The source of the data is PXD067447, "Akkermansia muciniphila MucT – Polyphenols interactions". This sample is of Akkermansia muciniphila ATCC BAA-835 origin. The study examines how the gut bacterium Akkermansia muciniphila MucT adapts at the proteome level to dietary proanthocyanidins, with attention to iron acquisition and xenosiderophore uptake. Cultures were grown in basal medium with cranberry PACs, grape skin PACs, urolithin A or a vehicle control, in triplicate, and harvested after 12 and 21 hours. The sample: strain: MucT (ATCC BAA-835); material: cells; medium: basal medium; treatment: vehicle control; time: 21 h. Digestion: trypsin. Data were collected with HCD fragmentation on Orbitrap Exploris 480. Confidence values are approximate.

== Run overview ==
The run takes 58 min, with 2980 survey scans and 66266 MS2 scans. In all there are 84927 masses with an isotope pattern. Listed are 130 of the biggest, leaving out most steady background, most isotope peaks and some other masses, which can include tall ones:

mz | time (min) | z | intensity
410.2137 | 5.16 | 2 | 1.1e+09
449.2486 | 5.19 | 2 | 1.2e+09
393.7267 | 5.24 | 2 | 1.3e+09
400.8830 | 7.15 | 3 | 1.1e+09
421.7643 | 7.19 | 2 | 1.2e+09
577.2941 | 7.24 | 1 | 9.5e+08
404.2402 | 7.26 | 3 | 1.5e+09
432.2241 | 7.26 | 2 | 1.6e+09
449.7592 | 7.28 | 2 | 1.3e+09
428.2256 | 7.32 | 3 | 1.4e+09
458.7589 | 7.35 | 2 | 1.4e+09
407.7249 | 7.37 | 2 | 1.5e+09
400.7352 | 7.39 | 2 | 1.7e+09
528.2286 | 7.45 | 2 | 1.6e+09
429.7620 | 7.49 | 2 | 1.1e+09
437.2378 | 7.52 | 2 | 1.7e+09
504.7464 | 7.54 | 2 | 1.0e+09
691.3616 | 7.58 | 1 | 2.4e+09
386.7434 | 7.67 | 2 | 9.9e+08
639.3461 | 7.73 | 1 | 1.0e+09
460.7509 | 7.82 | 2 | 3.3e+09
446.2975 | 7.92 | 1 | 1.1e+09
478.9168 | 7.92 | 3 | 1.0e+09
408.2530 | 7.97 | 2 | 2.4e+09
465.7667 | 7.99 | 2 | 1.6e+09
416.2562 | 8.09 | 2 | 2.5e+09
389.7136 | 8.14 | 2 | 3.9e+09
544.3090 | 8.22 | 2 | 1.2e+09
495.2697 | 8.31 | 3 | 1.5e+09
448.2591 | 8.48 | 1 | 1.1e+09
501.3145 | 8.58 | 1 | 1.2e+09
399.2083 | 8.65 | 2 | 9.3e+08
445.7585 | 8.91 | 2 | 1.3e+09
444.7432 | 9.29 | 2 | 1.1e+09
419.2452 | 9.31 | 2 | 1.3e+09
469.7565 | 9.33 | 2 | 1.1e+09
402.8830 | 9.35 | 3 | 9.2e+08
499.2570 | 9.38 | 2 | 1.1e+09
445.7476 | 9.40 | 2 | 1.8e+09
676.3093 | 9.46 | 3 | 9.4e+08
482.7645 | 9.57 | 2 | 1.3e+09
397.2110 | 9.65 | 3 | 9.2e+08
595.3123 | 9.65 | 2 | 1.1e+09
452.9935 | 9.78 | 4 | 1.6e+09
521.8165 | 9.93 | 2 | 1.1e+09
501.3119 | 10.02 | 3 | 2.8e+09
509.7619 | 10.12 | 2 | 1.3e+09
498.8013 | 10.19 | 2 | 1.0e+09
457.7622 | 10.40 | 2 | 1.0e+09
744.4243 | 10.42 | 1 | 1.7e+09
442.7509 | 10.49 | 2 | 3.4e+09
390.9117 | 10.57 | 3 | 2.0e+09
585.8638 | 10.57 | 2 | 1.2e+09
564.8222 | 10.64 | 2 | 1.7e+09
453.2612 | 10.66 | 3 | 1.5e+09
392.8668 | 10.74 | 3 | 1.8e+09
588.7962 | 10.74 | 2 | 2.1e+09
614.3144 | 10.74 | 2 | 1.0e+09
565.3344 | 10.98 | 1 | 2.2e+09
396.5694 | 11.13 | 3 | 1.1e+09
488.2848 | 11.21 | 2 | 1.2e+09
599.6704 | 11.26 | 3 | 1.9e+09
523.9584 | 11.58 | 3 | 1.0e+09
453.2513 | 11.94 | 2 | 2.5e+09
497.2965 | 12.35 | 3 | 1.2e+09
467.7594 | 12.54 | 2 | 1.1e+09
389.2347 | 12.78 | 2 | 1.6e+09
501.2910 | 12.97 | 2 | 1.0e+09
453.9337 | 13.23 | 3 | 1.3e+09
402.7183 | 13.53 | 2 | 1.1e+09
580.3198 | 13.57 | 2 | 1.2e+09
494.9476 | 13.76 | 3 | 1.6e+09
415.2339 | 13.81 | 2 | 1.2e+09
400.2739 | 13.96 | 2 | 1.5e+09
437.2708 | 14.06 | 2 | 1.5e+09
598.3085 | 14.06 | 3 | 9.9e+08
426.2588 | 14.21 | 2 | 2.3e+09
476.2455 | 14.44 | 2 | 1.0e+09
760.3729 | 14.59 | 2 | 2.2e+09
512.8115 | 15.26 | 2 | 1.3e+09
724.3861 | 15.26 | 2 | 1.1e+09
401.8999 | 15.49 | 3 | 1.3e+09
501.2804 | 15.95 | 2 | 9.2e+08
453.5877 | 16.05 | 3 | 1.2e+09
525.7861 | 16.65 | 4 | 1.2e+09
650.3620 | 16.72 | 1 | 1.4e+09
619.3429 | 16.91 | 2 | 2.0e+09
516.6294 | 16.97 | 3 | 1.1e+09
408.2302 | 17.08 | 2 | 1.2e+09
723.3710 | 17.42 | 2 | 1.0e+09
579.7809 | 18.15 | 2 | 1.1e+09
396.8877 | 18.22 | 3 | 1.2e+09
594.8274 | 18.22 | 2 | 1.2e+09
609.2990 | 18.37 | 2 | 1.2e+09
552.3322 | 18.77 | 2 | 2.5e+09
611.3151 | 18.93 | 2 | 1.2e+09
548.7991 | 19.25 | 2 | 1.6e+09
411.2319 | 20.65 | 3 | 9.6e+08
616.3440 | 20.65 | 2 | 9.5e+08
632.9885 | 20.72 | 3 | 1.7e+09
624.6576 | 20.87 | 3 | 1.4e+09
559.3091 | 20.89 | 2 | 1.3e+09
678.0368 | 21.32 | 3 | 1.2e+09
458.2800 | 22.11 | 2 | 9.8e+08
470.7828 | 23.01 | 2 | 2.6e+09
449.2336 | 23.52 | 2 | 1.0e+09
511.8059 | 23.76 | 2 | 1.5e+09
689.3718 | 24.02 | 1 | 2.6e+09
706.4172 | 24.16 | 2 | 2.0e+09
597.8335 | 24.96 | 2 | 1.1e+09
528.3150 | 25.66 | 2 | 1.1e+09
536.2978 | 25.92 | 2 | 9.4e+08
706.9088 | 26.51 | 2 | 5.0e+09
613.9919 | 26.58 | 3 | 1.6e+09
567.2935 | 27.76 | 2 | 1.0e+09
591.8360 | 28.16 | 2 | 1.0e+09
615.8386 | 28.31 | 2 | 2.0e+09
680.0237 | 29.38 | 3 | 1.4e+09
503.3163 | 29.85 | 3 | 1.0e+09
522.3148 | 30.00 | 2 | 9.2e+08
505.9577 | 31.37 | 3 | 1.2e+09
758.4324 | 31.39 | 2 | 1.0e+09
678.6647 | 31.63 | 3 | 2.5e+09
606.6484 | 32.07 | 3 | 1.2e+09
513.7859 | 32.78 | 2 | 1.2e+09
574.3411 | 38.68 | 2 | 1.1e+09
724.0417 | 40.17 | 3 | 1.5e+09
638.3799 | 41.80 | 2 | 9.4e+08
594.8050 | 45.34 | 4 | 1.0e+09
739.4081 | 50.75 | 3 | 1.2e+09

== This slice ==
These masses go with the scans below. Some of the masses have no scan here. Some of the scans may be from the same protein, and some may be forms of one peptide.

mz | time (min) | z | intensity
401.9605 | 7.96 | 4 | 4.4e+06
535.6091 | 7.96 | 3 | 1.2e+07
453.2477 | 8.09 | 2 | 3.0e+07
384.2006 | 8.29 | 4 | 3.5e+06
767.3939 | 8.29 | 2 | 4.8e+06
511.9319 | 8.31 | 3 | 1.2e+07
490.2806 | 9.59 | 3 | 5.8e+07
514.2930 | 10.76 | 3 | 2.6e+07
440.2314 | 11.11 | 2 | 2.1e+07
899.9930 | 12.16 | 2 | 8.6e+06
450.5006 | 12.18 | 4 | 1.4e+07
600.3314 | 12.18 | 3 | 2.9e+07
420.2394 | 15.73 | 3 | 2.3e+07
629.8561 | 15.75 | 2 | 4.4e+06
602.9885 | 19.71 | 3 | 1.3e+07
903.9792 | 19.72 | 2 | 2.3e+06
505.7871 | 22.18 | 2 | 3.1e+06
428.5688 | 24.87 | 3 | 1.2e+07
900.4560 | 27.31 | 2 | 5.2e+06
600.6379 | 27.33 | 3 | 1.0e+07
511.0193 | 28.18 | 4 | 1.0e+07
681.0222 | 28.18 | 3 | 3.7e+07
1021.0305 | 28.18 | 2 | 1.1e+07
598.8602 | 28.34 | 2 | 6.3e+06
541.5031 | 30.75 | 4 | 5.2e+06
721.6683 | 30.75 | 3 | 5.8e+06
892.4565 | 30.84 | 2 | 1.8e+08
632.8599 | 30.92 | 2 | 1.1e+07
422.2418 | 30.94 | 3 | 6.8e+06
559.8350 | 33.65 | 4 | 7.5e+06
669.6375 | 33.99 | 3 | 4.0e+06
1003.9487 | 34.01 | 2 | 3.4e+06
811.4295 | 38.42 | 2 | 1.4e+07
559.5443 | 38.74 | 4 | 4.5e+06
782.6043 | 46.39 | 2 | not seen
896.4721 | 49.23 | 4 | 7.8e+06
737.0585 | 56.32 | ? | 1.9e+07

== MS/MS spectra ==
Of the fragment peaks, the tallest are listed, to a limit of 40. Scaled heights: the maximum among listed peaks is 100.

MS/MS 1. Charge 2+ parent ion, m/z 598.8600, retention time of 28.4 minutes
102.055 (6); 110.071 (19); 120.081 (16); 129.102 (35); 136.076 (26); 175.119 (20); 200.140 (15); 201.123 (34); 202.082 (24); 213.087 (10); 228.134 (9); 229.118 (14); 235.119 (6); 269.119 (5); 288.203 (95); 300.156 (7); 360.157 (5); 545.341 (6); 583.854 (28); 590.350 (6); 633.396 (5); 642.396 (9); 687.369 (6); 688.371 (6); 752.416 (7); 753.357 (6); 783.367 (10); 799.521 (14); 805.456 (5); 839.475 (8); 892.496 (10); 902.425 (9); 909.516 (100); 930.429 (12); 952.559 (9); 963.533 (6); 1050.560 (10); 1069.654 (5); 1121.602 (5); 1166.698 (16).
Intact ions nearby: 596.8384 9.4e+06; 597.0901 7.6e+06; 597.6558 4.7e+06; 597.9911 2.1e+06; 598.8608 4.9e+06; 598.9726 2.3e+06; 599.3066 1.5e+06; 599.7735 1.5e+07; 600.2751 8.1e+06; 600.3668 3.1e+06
Candidates, best first:
1. NILSLRPDLR	0.90
Protein: DUF1009 domain-containing protein (Amuc_0884, B2UQI2)
Fragment assignments: 175.119 (y1), 288.203 (y2), 228.134 (b2), 909.516 (b8), 839.475 (y7-NH3), 952.559 (y8-NH3), 892.496 (b8-NH3), 200.140 (a2), 590.350 (precursor-NH3 2+), 201.123 (int(LS)), 213.087 (int(PD)), 229.118 (int(DL))

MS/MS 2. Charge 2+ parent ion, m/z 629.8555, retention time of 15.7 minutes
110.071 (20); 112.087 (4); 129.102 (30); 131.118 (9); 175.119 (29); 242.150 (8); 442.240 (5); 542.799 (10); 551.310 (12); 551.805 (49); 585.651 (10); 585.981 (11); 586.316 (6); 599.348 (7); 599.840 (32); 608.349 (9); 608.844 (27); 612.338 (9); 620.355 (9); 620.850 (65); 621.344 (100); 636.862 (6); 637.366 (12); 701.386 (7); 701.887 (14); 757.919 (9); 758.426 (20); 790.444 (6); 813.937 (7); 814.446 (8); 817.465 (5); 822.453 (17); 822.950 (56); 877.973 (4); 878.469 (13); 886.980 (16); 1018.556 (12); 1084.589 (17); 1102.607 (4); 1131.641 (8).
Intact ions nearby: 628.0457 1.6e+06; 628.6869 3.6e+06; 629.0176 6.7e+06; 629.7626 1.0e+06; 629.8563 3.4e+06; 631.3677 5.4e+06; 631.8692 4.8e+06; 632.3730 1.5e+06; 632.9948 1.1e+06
Candidates, best first:
1. VGREPFRLER	0.90
Protein: Glycosyl transferase family 9 (Amuc_0755, B2UQ56)
Fragment assignments: 175.119 (y1), 817.465 (y6), 1102.607 (y8), 551.805 (y8 2+), 442.240 (b4), 1084.589 (b9), 542.799 (b9 2+), 129.102 (a2), 620.850 (precursor-H2O 2+), 621.344 (precursor-NH3 2+), 112.087 (imm R-NH3)

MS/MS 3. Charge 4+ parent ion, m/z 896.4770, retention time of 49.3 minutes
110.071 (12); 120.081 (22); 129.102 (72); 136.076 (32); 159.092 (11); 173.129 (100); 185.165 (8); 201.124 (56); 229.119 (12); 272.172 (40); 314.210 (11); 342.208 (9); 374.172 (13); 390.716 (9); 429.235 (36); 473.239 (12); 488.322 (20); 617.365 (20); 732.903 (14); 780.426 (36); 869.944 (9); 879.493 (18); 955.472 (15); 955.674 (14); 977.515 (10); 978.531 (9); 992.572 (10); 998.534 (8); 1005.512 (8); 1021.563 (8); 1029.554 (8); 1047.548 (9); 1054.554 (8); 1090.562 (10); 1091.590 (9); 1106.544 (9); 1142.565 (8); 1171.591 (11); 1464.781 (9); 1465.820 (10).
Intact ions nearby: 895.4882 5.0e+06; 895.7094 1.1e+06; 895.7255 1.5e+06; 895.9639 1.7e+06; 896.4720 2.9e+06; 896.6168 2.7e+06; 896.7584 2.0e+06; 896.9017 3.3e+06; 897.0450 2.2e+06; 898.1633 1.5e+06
Candidates, best first: none found

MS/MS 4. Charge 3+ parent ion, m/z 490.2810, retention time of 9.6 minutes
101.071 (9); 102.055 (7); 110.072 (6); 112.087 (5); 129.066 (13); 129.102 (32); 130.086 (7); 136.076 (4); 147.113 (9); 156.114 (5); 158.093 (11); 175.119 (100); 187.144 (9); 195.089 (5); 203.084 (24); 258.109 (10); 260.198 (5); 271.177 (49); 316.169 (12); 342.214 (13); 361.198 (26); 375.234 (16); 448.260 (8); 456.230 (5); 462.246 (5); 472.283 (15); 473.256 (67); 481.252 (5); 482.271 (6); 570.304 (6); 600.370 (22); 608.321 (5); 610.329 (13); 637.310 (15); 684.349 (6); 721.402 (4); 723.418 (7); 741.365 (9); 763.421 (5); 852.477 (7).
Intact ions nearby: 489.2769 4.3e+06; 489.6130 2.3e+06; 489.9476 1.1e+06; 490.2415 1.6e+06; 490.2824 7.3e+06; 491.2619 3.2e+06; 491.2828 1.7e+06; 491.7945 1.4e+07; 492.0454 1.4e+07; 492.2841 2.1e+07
Candidates, best first: no reliable match

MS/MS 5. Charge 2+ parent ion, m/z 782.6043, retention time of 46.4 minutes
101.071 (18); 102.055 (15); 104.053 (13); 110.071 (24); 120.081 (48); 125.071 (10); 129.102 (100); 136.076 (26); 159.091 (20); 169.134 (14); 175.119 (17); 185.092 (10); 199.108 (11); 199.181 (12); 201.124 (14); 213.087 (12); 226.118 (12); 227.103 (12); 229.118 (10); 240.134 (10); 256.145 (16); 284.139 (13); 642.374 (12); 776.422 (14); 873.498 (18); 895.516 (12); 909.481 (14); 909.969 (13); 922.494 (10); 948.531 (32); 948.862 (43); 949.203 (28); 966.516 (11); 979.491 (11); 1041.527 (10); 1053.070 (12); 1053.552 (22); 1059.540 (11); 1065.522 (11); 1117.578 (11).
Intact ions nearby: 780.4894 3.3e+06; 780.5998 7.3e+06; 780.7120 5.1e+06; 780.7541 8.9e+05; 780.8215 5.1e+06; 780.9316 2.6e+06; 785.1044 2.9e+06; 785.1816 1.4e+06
Candidates, best first: unidentified

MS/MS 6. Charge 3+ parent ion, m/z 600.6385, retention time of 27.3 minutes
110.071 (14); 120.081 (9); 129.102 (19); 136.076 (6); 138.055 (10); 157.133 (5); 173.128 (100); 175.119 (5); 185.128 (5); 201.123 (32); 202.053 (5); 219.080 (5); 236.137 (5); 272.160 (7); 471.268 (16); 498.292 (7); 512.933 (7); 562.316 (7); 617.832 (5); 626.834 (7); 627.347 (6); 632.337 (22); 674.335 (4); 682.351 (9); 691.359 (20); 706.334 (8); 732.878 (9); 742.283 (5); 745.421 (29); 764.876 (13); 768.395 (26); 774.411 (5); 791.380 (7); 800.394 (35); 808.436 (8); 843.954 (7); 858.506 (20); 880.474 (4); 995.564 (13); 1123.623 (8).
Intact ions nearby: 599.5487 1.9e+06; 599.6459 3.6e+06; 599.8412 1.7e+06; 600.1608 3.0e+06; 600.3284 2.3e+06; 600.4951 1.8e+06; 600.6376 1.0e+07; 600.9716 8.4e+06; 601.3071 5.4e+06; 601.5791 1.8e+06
Candidates, best first:
1. SLAM[+15.9949]EEGAHLLGRTEIG	0.99
Protein: Polymer-forming cytoskeletal protein (Amuc_1317, B2URQ6)
Fragment assignments: 632.337 (y6), 745.421 (y7), 858.506 (y8), 995.564 (y9), 1123.623 (y11), 562.316 (y11 2+), 626.834 (y12 2+), 764.876 (y14 2+), 800.394 (y15 2+), 201.123 (b2), 272.160 (b3), 617.832 (y12-H2O 2+), 732.878 (y14-CH4SO 2+), 768.395 (y15-CH4SO 2+), 682.351 (b13-H2O 2+), 173.128 (a2), 157.133 (int(LA-CO)), 185.128 (int(LA)), 219.080 (int(AM[+15.9949])), 110.071 (imm H)

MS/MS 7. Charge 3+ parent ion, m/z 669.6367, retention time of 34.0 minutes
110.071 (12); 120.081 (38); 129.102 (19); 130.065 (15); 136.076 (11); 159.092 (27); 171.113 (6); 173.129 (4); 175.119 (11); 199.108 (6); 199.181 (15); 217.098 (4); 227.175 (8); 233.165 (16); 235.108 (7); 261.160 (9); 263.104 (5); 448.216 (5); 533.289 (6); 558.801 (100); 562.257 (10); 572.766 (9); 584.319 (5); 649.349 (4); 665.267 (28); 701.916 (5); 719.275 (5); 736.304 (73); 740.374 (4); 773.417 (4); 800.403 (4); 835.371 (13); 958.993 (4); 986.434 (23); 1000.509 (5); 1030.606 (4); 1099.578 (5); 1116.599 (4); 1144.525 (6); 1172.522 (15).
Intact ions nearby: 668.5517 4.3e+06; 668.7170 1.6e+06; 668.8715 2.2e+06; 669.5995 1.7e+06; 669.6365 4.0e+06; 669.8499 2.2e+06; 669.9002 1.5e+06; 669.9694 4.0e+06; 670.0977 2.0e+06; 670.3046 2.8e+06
Candidates, best first:
1. FLLNHDMDWVACNSGER	0.99
Protein: Glycosyl transferase family 9 (Amuc_0755, B2UQ56)
Fragment assignments: 175.119 (y1), 448.216 (y4), 562.257 (y5), 665.267 (y6), 736.304 (y7), 835.371 (y8), 261.160 (b2), 740.374 (b6), 986.434 (b8), 1172.522 (b9), 719.275 (y7-NH3), 233.165 (a2), 1144.525 (a9), 171.113 (int(VA)), 199.181 (int(LL-CO)), 227.175 (int(LL)), 110.071 (imm H), 120.081 (imm F), 159.092 (imm W)

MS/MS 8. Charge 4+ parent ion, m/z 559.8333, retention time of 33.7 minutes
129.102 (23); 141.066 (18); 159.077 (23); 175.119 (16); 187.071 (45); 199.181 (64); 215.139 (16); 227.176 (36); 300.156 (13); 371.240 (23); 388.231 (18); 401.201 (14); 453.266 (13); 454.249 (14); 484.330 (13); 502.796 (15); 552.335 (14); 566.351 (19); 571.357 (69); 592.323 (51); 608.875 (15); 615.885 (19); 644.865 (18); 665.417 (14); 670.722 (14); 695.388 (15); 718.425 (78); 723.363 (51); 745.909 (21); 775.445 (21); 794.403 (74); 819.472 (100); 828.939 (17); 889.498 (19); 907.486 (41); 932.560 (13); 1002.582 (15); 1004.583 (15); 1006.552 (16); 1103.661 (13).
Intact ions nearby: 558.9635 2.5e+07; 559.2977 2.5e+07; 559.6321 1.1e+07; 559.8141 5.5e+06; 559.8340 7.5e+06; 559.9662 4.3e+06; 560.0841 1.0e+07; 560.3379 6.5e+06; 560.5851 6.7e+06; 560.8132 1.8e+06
Candidates, best first:
1. ILIIKHGALGDVVLAMGTMKR	0.90
Protein: Glycosyl transferase family 9 (Amuc_0755, B2UQ56)
Fragment assignments: 175.119 (y1), 592.323 (y5), 723.363 (y6), 794.403 (y7), 907.486 (y8), 454.249 (y8 2+), 1006.552 (y9), 670.722 (y19 3+), 227.176 (b2), 566.351 (b11 2+), 615.885 (b12 2+), 665.417 (b13 2+), 199.181 (a2)
Another precursor seems to contribute: GEITFSLPVR [z=2] - 187.071 (b2), 300.156 (b3), 371.240 (y3), 401.201 (b4), 571.357 (y5), 718.425 (y6), 819.472 (y7), 932.560 (y8)

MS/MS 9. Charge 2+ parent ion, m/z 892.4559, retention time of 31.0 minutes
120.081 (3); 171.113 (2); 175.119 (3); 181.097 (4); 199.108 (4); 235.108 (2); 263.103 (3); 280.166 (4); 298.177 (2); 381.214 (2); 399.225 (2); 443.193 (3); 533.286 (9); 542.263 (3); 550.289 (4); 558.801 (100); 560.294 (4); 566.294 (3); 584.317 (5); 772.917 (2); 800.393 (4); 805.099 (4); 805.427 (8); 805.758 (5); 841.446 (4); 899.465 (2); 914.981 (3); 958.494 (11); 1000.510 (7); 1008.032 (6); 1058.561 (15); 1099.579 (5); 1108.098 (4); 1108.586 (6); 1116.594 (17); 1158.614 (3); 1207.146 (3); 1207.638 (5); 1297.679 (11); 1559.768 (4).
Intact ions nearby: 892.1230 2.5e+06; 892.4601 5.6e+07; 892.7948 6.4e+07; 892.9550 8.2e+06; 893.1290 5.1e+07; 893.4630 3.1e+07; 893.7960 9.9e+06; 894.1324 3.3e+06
Candidates, best first:
1. SLAMEEGAHLLGRTEIG	0.60
2. NAMVQRKFFGM[+15.9949]SVPR	0.05
3. something unlisted	0.35
More than one peptide fits the precursor and some of the fragments.
Protein: Polymer-forming cytoskeletal protein (Amuc_1317, B2URQ6), if the peptide is right
Fragment assignments, assuming the first: 171.113 (y2-H2O)

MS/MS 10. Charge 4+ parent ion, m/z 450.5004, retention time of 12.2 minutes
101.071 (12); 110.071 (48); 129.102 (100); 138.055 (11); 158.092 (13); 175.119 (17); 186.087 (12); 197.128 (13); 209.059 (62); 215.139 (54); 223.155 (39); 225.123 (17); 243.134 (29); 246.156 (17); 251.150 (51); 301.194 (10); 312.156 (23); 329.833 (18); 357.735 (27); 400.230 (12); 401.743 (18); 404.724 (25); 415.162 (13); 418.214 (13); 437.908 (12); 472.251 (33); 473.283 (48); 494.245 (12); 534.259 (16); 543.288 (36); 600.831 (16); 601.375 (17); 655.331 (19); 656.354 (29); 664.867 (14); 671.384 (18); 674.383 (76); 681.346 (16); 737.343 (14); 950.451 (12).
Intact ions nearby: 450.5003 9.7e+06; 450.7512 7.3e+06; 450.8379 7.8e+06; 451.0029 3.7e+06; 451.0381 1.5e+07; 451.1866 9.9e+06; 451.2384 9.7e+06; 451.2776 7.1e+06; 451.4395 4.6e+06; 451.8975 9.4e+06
Candidates, best first:
1. QGATLQENKDIKGQIR	0.90
Protein: Putative sigma E regulatory protein, MucB/RseB (Amuc_1499, B2UL48)
Fragment assignments: 175.119 (y1), 473.283 (y4), 601.375 (y5), 301.194 (y5 2+), 357.735 (y6 2+), 664.867 (y11 2+), 186.087 (b2), 656.354 (y11-NH3 2+), 534.259 (b10-H2O 2+), 101.071 (a1), 158.092 (a2)

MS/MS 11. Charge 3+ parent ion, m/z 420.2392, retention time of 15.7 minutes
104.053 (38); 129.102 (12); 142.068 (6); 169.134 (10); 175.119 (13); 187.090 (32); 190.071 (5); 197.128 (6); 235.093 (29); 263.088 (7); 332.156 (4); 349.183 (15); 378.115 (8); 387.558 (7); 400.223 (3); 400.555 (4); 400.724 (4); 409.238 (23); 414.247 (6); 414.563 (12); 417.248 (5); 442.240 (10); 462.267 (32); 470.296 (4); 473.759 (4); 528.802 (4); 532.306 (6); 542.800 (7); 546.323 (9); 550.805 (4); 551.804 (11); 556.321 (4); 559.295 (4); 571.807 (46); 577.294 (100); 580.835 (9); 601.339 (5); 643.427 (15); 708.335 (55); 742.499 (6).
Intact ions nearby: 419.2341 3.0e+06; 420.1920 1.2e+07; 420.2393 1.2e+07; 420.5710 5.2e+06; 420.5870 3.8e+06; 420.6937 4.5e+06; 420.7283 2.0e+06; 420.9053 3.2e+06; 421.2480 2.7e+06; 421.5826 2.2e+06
The same neutral mass as scan 2, in a different charge state and at about the same time. Shared peaks include scan 2's b4, b9 2+, y1 and y8 2+.
Candidates, best first:
1. VGREPFRLER	0.99
Protein: Glycosyl transferase family 9 (Amuc_0755, B2UQ56)
Fragment assignments: 175.119 (y1), 417.248 (y3), 409.238 (y6 2+), 473.759 (y7 2+), 551.804 (y8 2+), 442.240 (b4), 542.800 (b9 2+), 400.223 (y3-NH3), 556.321 (y4-NH3), 400.724 (y6-NH3 2+), 571.807 (y9-NH3 2+), 129.102 (a2), 414.247 (a4), 414.563 (precursor-NH3 3+)
Another precursor seems to contribute: MMDISSR [z=2] - 263.088 (b2), 349.183 (y3), 378.115 (b3), 462.267 (y4), 577.294 (y5), 708.335 (y6)

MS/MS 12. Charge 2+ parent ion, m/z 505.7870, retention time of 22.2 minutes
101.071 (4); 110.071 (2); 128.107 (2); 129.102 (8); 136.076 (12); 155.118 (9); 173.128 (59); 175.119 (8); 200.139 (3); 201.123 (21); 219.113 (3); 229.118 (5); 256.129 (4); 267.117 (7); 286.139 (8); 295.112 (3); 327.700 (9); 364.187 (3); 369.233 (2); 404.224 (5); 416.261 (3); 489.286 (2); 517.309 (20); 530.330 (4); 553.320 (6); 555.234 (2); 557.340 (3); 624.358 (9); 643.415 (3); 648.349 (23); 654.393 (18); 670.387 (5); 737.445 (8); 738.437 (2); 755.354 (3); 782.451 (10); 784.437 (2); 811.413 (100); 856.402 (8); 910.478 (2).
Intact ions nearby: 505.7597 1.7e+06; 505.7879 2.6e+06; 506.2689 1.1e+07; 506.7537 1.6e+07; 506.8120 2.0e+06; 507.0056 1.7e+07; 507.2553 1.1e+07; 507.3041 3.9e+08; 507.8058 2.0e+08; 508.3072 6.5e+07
Candidates, best first:
1. DLGAPPLTAR	0.99
Protein: Tetratricopeptide repeat protein (Amuc_1857, B2UN60)
Fragment assignments: 175.119 (y1), 557.340 (y5), 654.393 (y6), 327.700 (y6 2+), 782.451 (y8), 229.118 (b2), 286.139 (b3), 201.123 (a2)
Another precursor seems to contribute: TVYMLQTR [z=2] - 364.187 (b3), 404.224 (y3), 517.309 (y4), 648.349 (y5), 811.413 (y6), 910.478 (y7)

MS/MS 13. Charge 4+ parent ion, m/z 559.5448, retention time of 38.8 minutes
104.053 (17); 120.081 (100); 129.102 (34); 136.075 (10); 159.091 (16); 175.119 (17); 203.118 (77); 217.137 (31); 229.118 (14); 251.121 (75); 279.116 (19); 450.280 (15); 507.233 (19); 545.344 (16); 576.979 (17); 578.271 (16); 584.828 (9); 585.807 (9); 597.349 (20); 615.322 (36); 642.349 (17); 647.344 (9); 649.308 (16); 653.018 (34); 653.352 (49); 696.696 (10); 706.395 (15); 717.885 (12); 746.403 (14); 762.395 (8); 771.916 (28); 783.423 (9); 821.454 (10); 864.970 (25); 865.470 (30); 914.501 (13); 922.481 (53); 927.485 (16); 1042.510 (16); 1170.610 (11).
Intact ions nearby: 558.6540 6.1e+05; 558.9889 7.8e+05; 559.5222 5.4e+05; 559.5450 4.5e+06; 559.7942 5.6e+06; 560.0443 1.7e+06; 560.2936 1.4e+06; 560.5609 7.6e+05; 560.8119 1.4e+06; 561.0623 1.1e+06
Candidates, best first:
1. FMIDSVMKLKDGSWFFKR	0.99
Protein: Putative sigma E regulatory protein, MucB/RseB (Amuc_1499, B2UL48)
Fragment assignments: 175.119 (y1), 450.280 (y3), 597.349 (y4), 783.423 (y5), 927.485 (y7), 1042.510 (y8), 1170.610 (y9), 585.807 (y9 2+), 642.349 (y10 2+), 706.395 (y11 2+), 771.916 (y12 2+), 821.454 (y13 2+), 864.970 (y14 2+), 576.979 (y14 3+), 922.481 (y15 2+), 615.322 (y15 3+), 653.018 (y16 3+), 696.696 (y17 3+), 279.116 (b2), 507.233 (b4), 251.121 (a2), 229.118 (int(ID)), 104.053 (imm M), 120.081 (imm F), 159.091 (imm W), 653.352 (y16 3+ isotope), 865.470 (y14 2+ isotope)

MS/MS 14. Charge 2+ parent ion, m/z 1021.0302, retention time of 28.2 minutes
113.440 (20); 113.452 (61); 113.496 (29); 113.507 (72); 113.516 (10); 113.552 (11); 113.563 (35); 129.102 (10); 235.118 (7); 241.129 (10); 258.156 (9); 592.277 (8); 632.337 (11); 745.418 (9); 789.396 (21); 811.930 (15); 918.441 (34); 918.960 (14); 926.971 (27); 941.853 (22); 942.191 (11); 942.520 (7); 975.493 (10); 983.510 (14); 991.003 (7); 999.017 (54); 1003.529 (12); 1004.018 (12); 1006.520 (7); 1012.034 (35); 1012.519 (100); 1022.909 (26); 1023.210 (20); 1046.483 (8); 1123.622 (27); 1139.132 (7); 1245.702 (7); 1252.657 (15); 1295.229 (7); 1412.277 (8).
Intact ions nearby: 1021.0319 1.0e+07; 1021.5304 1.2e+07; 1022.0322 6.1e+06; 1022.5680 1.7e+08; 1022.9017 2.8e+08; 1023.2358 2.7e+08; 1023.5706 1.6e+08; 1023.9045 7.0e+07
Compared with scan 6, this peptide measures about 241.15 Da heavier. Shared peaks include scan 6's y6, y7 and y11.
Candidates, best first:
1. TRSLAMEEGAHLLGRTEIG	0.99
Protein: Polymer-forming cytoskeletal protein (Amuc_1317, B2URQ6)
Fragment assignments: 632.337 (y6), 745.418 (y7), 1123.622 (y11), 1252.657 (y12), 258.156 (b2), 789.396 (b7), 918.441 (b8), 1046.483 (b10), 592.277 (b11 2+), 811.930 (b15 2+), 926.971 (b17 2+), 983.510 (b18 2+), 241.129 (b2-NH3), 1012.034 (precursor-H2O 2+), 1012.519 (precursor-NH3 2+)

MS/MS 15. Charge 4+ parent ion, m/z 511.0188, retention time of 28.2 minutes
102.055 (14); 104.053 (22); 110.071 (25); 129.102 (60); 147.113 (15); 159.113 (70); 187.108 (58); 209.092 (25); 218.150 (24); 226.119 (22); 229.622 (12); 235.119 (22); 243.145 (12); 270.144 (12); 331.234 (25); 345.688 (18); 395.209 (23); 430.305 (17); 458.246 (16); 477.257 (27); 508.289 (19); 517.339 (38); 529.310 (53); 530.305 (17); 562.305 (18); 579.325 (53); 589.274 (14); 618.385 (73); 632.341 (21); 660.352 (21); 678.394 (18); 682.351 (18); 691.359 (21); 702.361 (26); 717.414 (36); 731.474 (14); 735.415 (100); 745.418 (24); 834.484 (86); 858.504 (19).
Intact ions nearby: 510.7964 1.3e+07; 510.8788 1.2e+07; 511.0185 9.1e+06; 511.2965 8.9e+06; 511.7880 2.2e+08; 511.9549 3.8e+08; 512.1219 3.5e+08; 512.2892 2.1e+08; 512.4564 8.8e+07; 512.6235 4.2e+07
Relative to scan 6, the neutral mass is about 241.15 Da heavier. The peaks in common include scan 6's y6, y7 and y8.
Candidates, best first:
1. TRSLAMEEGAHLLGRTEIG	0.90
Protein: Polymer-forming cytoskeletal protein (Amuc_1317, B2URQ6)
Fragment assignments: 632.341 (y6), 745.418 (y7), 858.504 (y8), 691.359 (y13 2+), 529.310 (b5), 660.352 (b6), 682.351 (y13-H2O 2+), 102.055 (imm E), 104.053 (imm M), 110.071 (imm H)
Another precursor seems to contribute: SVVGVALGYR [z=2] - 187.108 (b2), 508.289 (y4), 579.325 (y5), 678.394 (y6), 735.415 (y7), 834.484 (y8)

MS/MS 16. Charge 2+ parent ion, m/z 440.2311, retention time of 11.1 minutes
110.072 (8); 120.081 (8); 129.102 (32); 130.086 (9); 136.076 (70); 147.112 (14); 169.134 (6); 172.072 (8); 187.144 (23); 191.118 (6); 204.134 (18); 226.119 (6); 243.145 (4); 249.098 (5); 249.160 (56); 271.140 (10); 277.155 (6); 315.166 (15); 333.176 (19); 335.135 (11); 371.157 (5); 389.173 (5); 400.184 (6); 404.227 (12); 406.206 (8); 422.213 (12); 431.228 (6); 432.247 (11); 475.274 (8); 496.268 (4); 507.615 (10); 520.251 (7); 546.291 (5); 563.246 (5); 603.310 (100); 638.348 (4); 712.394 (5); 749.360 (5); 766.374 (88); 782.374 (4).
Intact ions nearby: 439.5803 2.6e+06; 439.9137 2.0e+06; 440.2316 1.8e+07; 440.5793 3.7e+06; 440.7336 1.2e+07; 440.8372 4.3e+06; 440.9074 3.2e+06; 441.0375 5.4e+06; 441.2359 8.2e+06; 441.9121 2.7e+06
Candidates, best first:
1. IYGNVEGK	0.99
Protein: Polymer-forming cytoskeletal protein (Amuc_1317, B2URQ6)
Fragment assignments: 147.112 (y1), 204.134 (y2), 333.176 (y3), 432.247 (y4), 546.291 (y5), 603.310 (y6), 766.374 (y7), 277.155 (b2), 129.102 (y1-H2O), 130.086 (y1-NH3), 315.166 (y3-H2O), 249.160 (a2), 431.228 (precursor-H2O 2+), 172.072 (int(GN)), 271.140 (int(GNV)), 335.135 (int(YGN)), 400.184 (int(GNVE)), 136.076 (imm Y)

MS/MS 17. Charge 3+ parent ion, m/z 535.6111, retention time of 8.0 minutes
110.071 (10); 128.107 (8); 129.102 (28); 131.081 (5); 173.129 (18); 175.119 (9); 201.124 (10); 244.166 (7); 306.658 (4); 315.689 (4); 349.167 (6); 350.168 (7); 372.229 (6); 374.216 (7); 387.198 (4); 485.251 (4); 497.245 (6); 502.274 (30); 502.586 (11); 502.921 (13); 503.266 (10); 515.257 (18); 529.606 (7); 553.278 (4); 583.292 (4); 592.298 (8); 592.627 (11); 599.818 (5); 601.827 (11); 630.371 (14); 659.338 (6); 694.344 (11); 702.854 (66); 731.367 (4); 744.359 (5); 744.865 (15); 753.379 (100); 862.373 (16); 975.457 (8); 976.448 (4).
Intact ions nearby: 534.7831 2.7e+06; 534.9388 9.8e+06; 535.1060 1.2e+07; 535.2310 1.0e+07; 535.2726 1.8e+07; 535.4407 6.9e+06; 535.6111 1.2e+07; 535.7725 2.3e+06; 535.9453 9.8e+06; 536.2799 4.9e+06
Candidates, best first:
1. VTSDRC[+71.0371]ELKQQAR	0.70
2. something unlisted	0.30
Protein: Polymer-forming cytoskeletal protein (Amuc_1317, B2URQ6), if the peptide is right
Fragment assignments: 175.119 (y1), 374.216 (y3), 502.274 (y4), 630.371 (y5), 315.689 (y5 2+), 372.229 (y6 2+), 601.827 (y9 2+), 659.338 (y10 2+), 702.854 (y11 2+), 753.379 (y12 2+), 502.586 (y12 3+), 201.124 (b2), 862.373 (b7), 975.457 (b8), 485.251 (y4-NH3), 515.257 (y8-NH3 2+), 694.344 (y11-NH3 2+), 744.865 (y12-NH3 2+), 173.129 (a2), 529.606 (precursor-H2O 3+), 502.921 (y12 3+ isotope)

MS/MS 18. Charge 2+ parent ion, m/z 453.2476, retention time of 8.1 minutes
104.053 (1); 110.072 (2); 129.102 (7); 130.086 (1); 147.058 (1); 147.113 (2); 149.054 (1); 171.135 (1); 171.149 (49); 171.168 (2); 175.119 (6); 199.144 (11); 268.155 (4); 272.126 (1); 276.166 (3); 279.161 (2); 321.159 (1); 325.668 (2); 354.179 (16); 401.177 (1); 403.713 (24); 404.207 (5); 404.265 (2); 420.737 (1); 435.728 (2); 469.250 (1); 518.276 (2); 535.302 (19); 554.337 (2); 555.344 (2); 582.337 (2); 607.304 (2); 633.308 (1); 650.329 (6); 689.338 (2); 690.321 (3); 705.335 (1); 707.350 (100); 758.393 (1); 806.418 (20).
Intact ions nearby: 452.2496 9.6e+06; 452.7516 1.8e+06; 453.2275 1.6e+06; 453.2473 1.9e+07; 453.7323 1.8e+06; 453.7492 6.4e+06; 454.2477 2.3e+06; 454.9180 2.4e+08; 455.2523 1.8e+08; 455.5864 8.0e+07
Candidates, best first:
1. VVGDMKTR	0.99
Protein: Polymer-forming cytoskeletal protein (Amuc_1317, B2URQ6)
Fragment assignments: 175.119 (y1), 276.166 (y2), 404.265 (y3), 535.302 (y4), 268.155 (y4 2+), 650.329 (y5), 325.668 (y5 2+), 707.350 (y6), 354.179 (y6 2+), 806.418 (y7), 403.713 (y7 2+), 199.144 (b2), 518.276 (y4-NH3), 633.308 (y5-NH3), 689.338 (y6-H2O), 690.321 (y6-NH3), 171.149 (a2), 272.126 (int(VGD)), 104.053 (imm M)

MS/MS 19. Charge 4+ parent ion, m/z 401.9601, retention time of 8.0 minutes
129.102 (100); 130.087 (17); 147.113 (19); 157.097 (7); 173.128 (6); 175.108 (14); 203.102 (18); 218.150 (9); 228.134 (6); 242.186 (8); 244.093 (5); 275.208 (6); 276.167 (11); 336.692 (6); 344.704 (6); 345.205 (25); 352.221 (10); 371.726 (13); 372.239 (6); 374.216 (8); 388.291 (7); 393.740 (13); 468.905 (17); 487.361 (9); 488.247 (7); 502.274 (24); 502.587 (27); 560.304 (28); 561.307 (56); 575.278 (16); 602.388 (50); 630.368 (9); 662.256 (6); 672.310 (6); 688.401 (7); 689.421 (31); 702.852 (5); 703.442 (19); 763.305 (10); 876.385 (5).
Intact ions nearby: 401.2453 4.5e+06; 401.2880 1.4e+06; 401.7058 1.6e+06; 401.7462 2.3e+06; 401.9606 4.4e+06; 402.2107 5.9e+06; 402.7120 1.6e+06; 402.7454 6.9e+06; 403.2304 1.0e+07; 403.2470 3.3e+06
Candidates, best first:
1. VTSDRC[+71.0371]ELKQQAR	0.35
2. something unlisted	0.65
Protein: Polymer-forming cytoskeletal protein (Amuc_1317, B2URQ6), if the peptide is right
Fragment assignments: 374.216 (y3), 502.274 (y4), 630.368 (y5), 702.852 (y11 2+), 468.905 (y11 3+), 502.587 (y12 3+), 173.128 (a2)

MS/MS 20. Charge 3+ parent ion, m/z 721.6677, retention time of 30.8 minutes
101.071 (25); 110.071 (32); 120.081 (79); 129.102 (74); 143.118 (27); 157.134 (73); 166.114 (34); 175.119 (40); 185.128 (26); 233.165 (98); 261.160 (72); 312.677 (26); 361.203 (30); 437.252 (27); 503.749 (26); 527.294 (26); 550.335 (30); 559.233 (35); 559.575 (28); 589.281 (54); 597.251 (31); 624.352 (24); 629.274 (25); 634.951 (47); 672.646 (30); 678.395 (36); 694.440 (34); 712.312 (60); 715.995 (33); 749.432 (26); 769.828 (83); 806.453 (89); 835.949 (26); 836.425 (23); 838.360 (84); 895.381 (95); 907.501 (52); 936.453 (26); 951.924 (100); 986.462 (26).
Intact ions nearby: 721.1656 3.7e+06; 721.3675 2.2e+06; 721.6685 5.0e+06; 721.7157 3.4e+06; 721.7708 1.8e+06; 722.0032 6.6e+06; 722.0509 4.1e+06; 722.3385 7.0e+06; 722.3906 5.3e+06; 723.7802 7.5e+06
Candidates, best first:
1. FLLNHDMDWVACNSGERR	0.90
Protein: Glycosyl transferase family 9 (Amuc_0755, B2UQ56)
Fragment assignments: 175.119 (y1), 166.114 (y2 2+), 589.281 (y10 2+), 712.312 (y12 2+), 769.828 (y13 2+), 838.360 (y14 2+), 895.381 (y15 2+), 597.251 (y15 3+), 951.924 (y16 2+), 634.951 (y16 3+), 672.646 (y17 3+), 261.160 (b2), 233.165 (a2), 715.995 (precursor-NH3 3+), 110.071 (imm H), 120.081 (imm F)
Another precursor seems to contribute: AIDTLKLEGDEATGAQIVYR [z=3] - 185.128 (b2), 437.252 (y3), 550.335 (y4), 678.395 (y5), 749.432 (y6), 806.453 (y7), 907.501 (y8)

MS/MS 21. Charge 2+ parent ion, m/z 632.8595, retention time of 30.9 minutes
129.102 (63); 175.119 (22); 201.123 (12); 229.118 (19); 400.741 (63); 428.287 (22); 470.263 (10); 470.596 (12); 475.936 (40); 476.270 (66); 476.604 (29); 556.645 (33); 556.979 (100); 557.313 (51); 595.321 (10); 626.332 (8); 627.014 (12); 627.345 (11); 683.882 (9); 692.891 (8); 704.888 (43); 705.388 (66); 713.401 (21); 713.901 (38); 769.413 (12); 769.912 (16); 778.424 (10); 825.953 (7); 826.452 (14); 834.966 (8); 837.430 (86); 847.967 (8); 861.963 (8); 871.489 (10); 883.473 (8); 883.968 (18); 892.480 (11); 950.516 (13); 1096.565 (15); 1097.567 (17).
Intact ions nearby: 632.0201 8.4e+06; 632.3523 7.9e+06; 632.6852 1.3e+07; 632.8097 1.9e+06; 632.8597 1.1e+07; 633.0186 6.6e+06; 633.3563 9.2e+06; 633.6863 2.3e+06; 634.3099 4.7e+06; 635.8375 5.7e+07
Candidates, best first:
1. SVKIPFSMSLR	0.90
Protein: Putative sigma E regulatory protein, MucB/RseB (Amuc_1499, B2UL48)
Fragment assignments: 175.119 (y1), 837.430 (y7), 950.516 (y8), 428.287 (b4)

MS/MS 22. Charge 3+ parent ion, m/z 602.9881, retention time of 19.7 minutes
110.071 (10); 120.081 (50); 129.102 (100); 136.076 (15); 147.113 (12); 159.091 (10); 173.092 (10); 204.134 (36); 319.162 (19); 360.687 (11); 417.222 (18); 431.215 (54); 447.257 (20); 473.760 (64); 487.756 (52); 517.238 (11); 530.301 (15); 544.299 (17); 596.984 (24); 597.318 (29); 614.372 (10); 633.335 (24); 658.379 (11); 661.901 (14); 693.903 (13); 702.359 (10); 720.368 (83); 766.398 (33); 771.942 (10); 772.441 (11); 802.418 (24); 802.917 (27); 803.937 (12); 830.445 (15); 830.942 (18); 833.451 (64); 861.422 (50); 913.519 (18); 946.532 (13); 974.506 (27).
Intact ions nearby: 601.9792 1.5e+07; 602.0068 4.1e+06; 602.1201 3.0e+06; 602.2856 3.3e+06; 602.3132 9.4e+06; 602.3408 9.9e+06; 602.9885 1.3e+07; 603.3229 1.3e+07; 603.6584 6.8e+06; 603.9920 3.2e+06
Candidates, best first:
1. FKDRGQEILSWKDGK	0.99
Protein: Putative sigma E regulatory protein, MucB/RseB (Amuc_1499, B2UL48)
Fragment assignments: 147.113 (y1), 204.134 (y2), 319.162 (y3), 447.257 (y4), 633.335 (y5), 720.368 (y6), 360.687 (y6 2+), 833.451 (y7), 946.532 (y8), 766.398 (y13 2+), 830.445 (y14 2+), 861.422 (b7), 431.215 (b7 2+), 974.506 (b8), 487.756 (b8 2+), 544.299 (b9 2+), 802.418 (b13 2+), 129.102 (y1-H2O), 702.359 (y6-H2O), 596.984 (precursor-H2O 3+), 597.318 (precursor-NH3 3+), 517.238 (int(SWKD)), 120.081 (imm F), 159.091 (imm W), 802.917 (b13 2+ isotope), 830.942 (y14 2+ isotope)

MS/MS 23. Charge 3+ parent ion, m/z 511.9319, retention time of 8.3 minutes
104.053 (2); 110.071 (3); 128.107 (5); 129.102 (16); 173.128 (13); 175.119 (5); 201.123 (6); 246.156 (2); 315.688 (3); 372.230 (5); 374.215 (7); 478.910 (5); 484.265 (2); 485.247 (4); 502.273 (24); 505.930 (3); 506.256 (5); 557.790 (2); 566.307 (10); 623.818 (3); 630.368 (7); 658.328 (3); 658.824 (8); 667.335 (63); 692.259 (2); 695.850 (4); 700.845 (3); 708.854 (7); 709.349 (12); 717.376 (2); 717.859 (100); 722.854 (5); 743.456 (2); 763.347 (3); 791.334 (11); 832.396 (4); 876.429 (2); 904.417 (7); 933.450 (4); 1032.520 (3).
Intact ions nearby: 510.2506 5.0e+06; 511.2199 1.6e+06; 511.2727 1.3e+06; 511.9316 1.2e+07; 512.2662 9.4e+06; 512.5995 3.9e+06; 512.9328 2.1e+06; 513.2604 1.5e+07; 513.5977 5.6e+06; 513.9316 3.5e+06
Candidates, best first:
1. VTSDRCELKQQAR	0.99
Protein: Polymer-forming cytoskeletal protein (Amuc_1317, B2URQ6)
Fragment assignments: 175.119 (y1), 246.156 (y2), 374.215 (y3), 502.273 (y4), 630.368 (y5), 315.688 (y5 2+), 743.456 (y6), 372.230 (y6 2+), 566.307 (y9 2+), 623.818 (y10 2+), 667.335 (y11 2+), 717.859 (y12 2+), 478.910 (y12 3+), 201.123 (b2), 791.334 (b7), 904.417 (b8), 1032.520 (b9), 484.265 (y4-H2O), 485.247 (y4-NH3), 557.790 (y9-NH3 2+), 658.328 (y11-H2O 2+), 658.824 (y11-NH3 2+), 708.854 (y12-H2O 2+), 709.349 (y12-NH3 2+), 173.128 (a2), 876.429 (a8), 505.930 (precursor-H2O 3+), 506.256 (precursor-NH3 3+)

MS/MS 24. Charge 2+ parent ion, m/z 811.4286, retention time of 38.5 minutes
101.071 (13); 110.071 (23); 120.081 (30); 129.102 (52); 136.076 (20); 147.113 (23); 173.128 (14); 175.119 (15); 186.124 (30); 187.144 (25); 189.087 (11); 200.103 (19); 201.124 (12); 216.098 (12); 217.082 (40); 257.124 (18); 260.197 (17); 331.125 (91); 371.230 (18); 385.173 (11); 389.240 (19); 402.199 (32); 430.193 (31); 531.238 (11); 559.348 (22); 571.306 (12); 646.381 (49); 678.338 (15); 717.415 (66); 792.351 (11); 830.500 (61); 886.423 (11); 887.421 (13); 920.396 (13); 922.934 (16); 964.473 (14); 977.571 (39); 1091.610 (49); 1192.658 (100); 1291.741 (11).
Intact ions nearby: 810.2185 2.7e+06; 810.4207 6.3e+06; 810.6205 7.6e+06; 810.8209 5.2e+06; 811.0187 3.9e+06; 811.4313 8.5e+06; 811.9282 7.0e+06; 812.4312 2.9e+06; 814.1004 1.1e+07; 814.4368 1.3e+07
Candidates, best first:
1. TDNVTNFLASGIEIK	0.99
Protein: Polymer-forming cytoskeletal protein (Amuc_1317, B2URQ6)
Fragment assignments: 147.113 (y1), 260.197 (y2), 389.240 (y3), 559.348 (y5), 646.381 (y6), 717.415 (y7), 830.500 (y8), 977.571 (y9), 1091.610 (y10), 1192.658 (y11), 217.082 (b2), 331.125 (b3), 430.193 (b4), 531.238 (b5), 792.351 (b7), 129.102 (y1-H2O), 371.230 (y3-H2O), 887.421 (b8-H2O), 189.087 (a2), 402.199 (a4), 173.128 (int(VT-CO)), 201.124 (int(VT)), 216.098 (int(TN)), 120.081 (imm F)

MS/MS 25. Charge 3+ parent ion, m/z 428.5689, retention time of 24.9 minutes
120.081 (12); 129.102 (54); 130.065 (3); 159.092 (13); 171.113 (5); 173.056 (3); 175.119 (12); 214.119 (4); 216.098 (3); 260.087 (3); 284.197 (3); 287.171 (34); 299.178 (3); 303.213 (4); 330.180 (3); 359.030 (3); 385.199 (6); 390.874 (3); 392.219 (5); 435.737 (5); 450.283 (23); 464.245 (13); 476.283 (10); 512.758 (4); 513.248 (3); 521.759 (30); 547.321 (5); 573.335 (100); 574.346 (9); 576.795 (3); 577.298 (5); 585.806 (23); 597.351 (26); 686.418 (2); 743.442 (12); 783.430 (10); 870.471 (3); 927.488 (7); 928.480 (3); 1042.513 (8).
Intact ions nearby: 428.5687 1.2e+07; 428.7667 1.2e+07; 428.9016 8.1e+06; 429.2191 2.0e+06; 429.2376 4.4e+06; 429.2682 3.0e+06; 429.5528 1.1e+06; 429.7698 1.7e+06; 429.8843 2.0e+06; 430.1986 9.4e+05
Against scan 13, the neutral mass is about 951.47 Da lighter. Shared peaks include that scan's y1, y3, y4, y5, y7, y8 and y9 2+.
Candidates, best first:
1. LKDGSWFFKR	0.99
Protein: Putative sigma E regulatory protein, MucB/RseB (Amuc_1499, B2UL48)
Fragment assignments: 175.119 (y1), 303.213 (y2), 450.283 (y3), 597.351 (y4), 299.178 (y4 2+), 783.430 (y5), 392.219 (y5 2+), 870.471 (y6), 435.737 (y6 2+), 927.488 (y7), 464.245 (y7 2+), 1042.513 (y8), 521.759 (y8 2+), 585.806 (y9 2+), 390.874 (y9 3+), 512.758 (y8-H2O 2+), 513.248 (y8-NH3 2+), 577.298 (y9-NH3 2+), 173.056 (int(DG)), 260.087 (int(DGS)), 120.081 (imm F), 159.092 (imm W)

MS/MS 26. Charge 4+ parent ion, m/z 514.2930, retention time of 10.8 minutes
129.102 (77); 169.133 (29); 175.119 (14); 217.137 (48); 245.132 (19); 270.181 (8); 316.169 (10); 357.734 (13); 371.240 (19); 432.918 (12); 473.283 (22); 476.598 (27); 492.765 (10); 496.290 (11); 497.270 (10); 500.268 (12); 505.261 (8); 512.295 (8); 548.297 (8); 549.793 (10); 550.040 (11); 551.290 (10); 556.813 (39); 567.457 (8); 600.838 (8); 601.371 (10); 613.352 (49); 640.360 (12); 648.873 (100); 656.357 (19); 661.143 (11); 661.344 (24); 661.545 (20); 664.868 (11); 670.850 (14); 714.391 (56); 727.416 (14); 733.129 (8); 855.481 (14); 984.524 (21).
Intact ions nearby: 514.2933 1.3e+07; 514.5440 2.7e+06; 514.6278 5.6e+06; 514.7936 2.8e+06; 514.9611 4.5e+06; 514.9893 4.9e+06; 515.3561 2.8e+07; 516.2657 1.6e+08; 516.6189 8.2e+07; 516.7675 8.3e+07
Relative to scan 10, this peptide measures about 255.17 Da heavier. The peaks in common include that scan's y1, y4, y6 2+ and y11 2+.
Candidates, best first:
1. VRQGATLQENKDIKGQIR	0.90
Protein: Putative sigma E regulatory protein, MucB/RseB (Amuc_1499, B2UL48)
Fragment assignments: 175.119 (y1), 473.283 (y4), 357.734 (y6 2+), 600.838 (y10 2+), 664.868 (y11 2+), 512.295 (b5), 670.850 (b12 2+), 656.357 (y11-NH3 2+)
Another precursor seems to contribute: IMALKEQNGGKPVR [z=3] - 245.132 (b2), 316.169 (b3), 371.240 (y3), 727.416 (y7), 855.481 (y8), 984.524 (y9)

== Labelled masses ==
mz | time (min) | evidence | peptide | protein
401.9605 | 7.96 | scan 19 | VTSDRC[+71.0371]ELKQQAR (only a guess) | Polymer-forming cytoskeletal protein (B2URQ6), if the peptide is right
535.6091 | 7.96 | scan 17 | VTSDRC[+71.0371]ELKQQAR (uncertain) | Polymer-forming cytoskeletal protein (B2URQ6), if the peptide is right
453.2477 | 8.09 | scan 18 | VVGDMKTR | Polymer-forming cytoskeletal protein (B2URQ6)
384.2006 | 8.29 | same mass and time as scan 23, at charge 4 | VTSDRCELKQQAR | Polymer-forming cytoskeletal protein (B2URQ6)
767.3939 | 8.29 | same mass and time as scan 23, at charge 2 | VTSDRCELKQQAR | Polymer-forming cytoskeletal protein (B2URQ6)
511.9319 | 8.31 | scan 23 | VTSDRCELKQQAR | Polymer-forming cytoskeletal protein (B2URQ6)
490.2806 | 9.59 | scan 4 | unknown | -
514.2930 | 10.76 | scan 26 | VRQGATLQENKDIKGQIR | Putative sigma E regulatory protein, MucB/RseB (B2UL48)
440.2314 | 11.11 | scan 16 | IYGNVEGK | Polymer-forming cytoskeletal protein (B2URQ6)
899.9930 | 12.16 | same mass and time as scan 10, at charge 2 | QGATLQENKDIKGQIR | Putative sigma E regulatory protein, MucB/RseB (B2UL48)
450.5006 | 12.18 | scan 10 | QGATLQENKDIKGQIR | Putative sigma E regulatory protein, MucB/RseB (B2UL48)
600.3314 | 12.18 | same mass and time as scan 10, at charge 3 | QGATLQENKDIKGQIR | Putative sigma E regulatory protein, MucB/RseB (B2UL48)
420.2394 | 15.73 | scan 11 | VGREPFRLER | Glycosyl transferase family 9 (B2UQ56)
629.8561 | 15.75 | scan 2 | VGREPFRLER | Glycosyl transferase family 9 (B2UQ56)
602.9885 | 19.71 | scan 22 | FKDRGQEILSWKDGK | Putative sigma E regulatory protein, MucB/RseB (B2UL48)
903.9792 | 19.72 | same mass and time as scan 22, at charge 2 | FKDRGQEILSWKDGK | Putative sigma E regulatory protein, MucB/RseB (B2UL48)
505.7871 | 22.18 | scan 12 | DLGAPPLTAR | Tetratricopeptide repeat protein (B2UN60)
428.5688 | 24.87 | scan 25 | LKDGSWFFKR | Putative sigma E regulatory protein, MucB/RseB (B2UL48)
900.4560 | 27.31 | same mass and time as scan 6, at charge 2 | SLAM[+15.9949]EEGAHLLGRTEIG | Polymer-forming cytoskeletal protein (B2URQ6)
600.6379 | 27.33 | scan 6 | SLAM[+15.9949]EEGAHLLGRTEIG | Polymer-forming cytoskeletal protein (B2URQ6)
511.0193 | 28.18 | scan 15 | TRSLAMEEGAHLLGRTEIG | Polymer-forming cytoskeletal protein (B2URQ6)
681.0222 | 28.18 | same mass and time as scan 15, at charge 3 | TRSLAMEEGAHLLGRTEIG | Polymer-forming cytoskeletal protein (B2URQ6)
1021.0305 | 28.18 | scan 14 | TRSLAMEEGAHLLGRTEIG | Polymer-forming cytoskeletal protein (B2URQ6)
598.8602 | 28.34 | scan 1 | NILSLRPDLR | DUF1009 domain-containing protein (B2UQI2)
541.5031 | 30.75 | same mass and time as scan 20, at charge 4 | FLLNHDMDWVACNSGERR | Glycosyl transferase family 9 (B2UQ56)
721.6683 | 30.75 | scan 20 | FLLNHDMDWVACNSGERR | Glycosyl transferase family 9 (B2UQ56)
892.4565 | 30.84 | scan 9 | SLAMEEGAHLLGRTEIG (uncertain) | Polymer-forming cytoskeletal protein (B2URQ6), if the peptide is right
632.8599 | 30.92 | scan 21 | SVKIPFSMSLR | Putative sigma E regulatory protein, MucB/RseB (B2UL48)
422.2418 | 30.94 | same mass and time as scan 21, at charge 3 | SVKIPFSMSLR | Putative sigma E regulatory protein, MucB/RseB (B2UL48)
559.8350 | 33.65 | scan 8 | ILIIKHGALGDVVLAMGTMKR | Glycosyl transferase family 9 (B2UQ56)
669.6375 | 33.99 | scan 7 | FLLNHDMDWVACNSGER | Glycosyl transferase family 9 (B2UQ56)
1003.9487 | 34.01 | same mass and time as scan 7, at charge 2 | FLLNHDMDWVACNSGER | Glycosyl transferase family 9 (B2UQ56)
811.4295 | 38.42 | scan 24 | TDNVTNFLASGIEIK | Polymer-forming cytoskeletal protein (B2URQ6)
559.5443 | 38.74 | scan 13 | FMIDSVMKLKDGSWFFKR | Putative sigma E regulatory protein, MucB/RseB (B2UL48)
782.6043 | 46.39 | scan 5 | unknown | -
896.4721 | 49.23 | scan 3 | unknown | -
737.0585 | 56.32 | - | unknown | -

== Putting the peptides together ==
- Scans 2, 7, 8, 11 and 20: 4 peptides of Glycosyl transferase family 9 (Amuc_0755, B2UQ56). These scans cover residues 6-26, 105-122 and 135-144 of its 324 residues.
- Scans 6, 14, 15, 16, 18, 23 and 24: 6 peptides of Polymer-forming cytoskeletal protein (Amuc_1317, B2URQ6). These scans cover residues 2-16 and 61-106 of its 106 residues. Scans 9, 17 and 19 may belong here too.
- Scans 10, 13, 21, 22, 25 and 26: 6 peptides of Putative sigma E regulatory protein, MucB/RseB (Amuc_1499, B2UL48). These scans cover residues 41-58, 61-71, 92-106 and 200-217 of its 243 residues.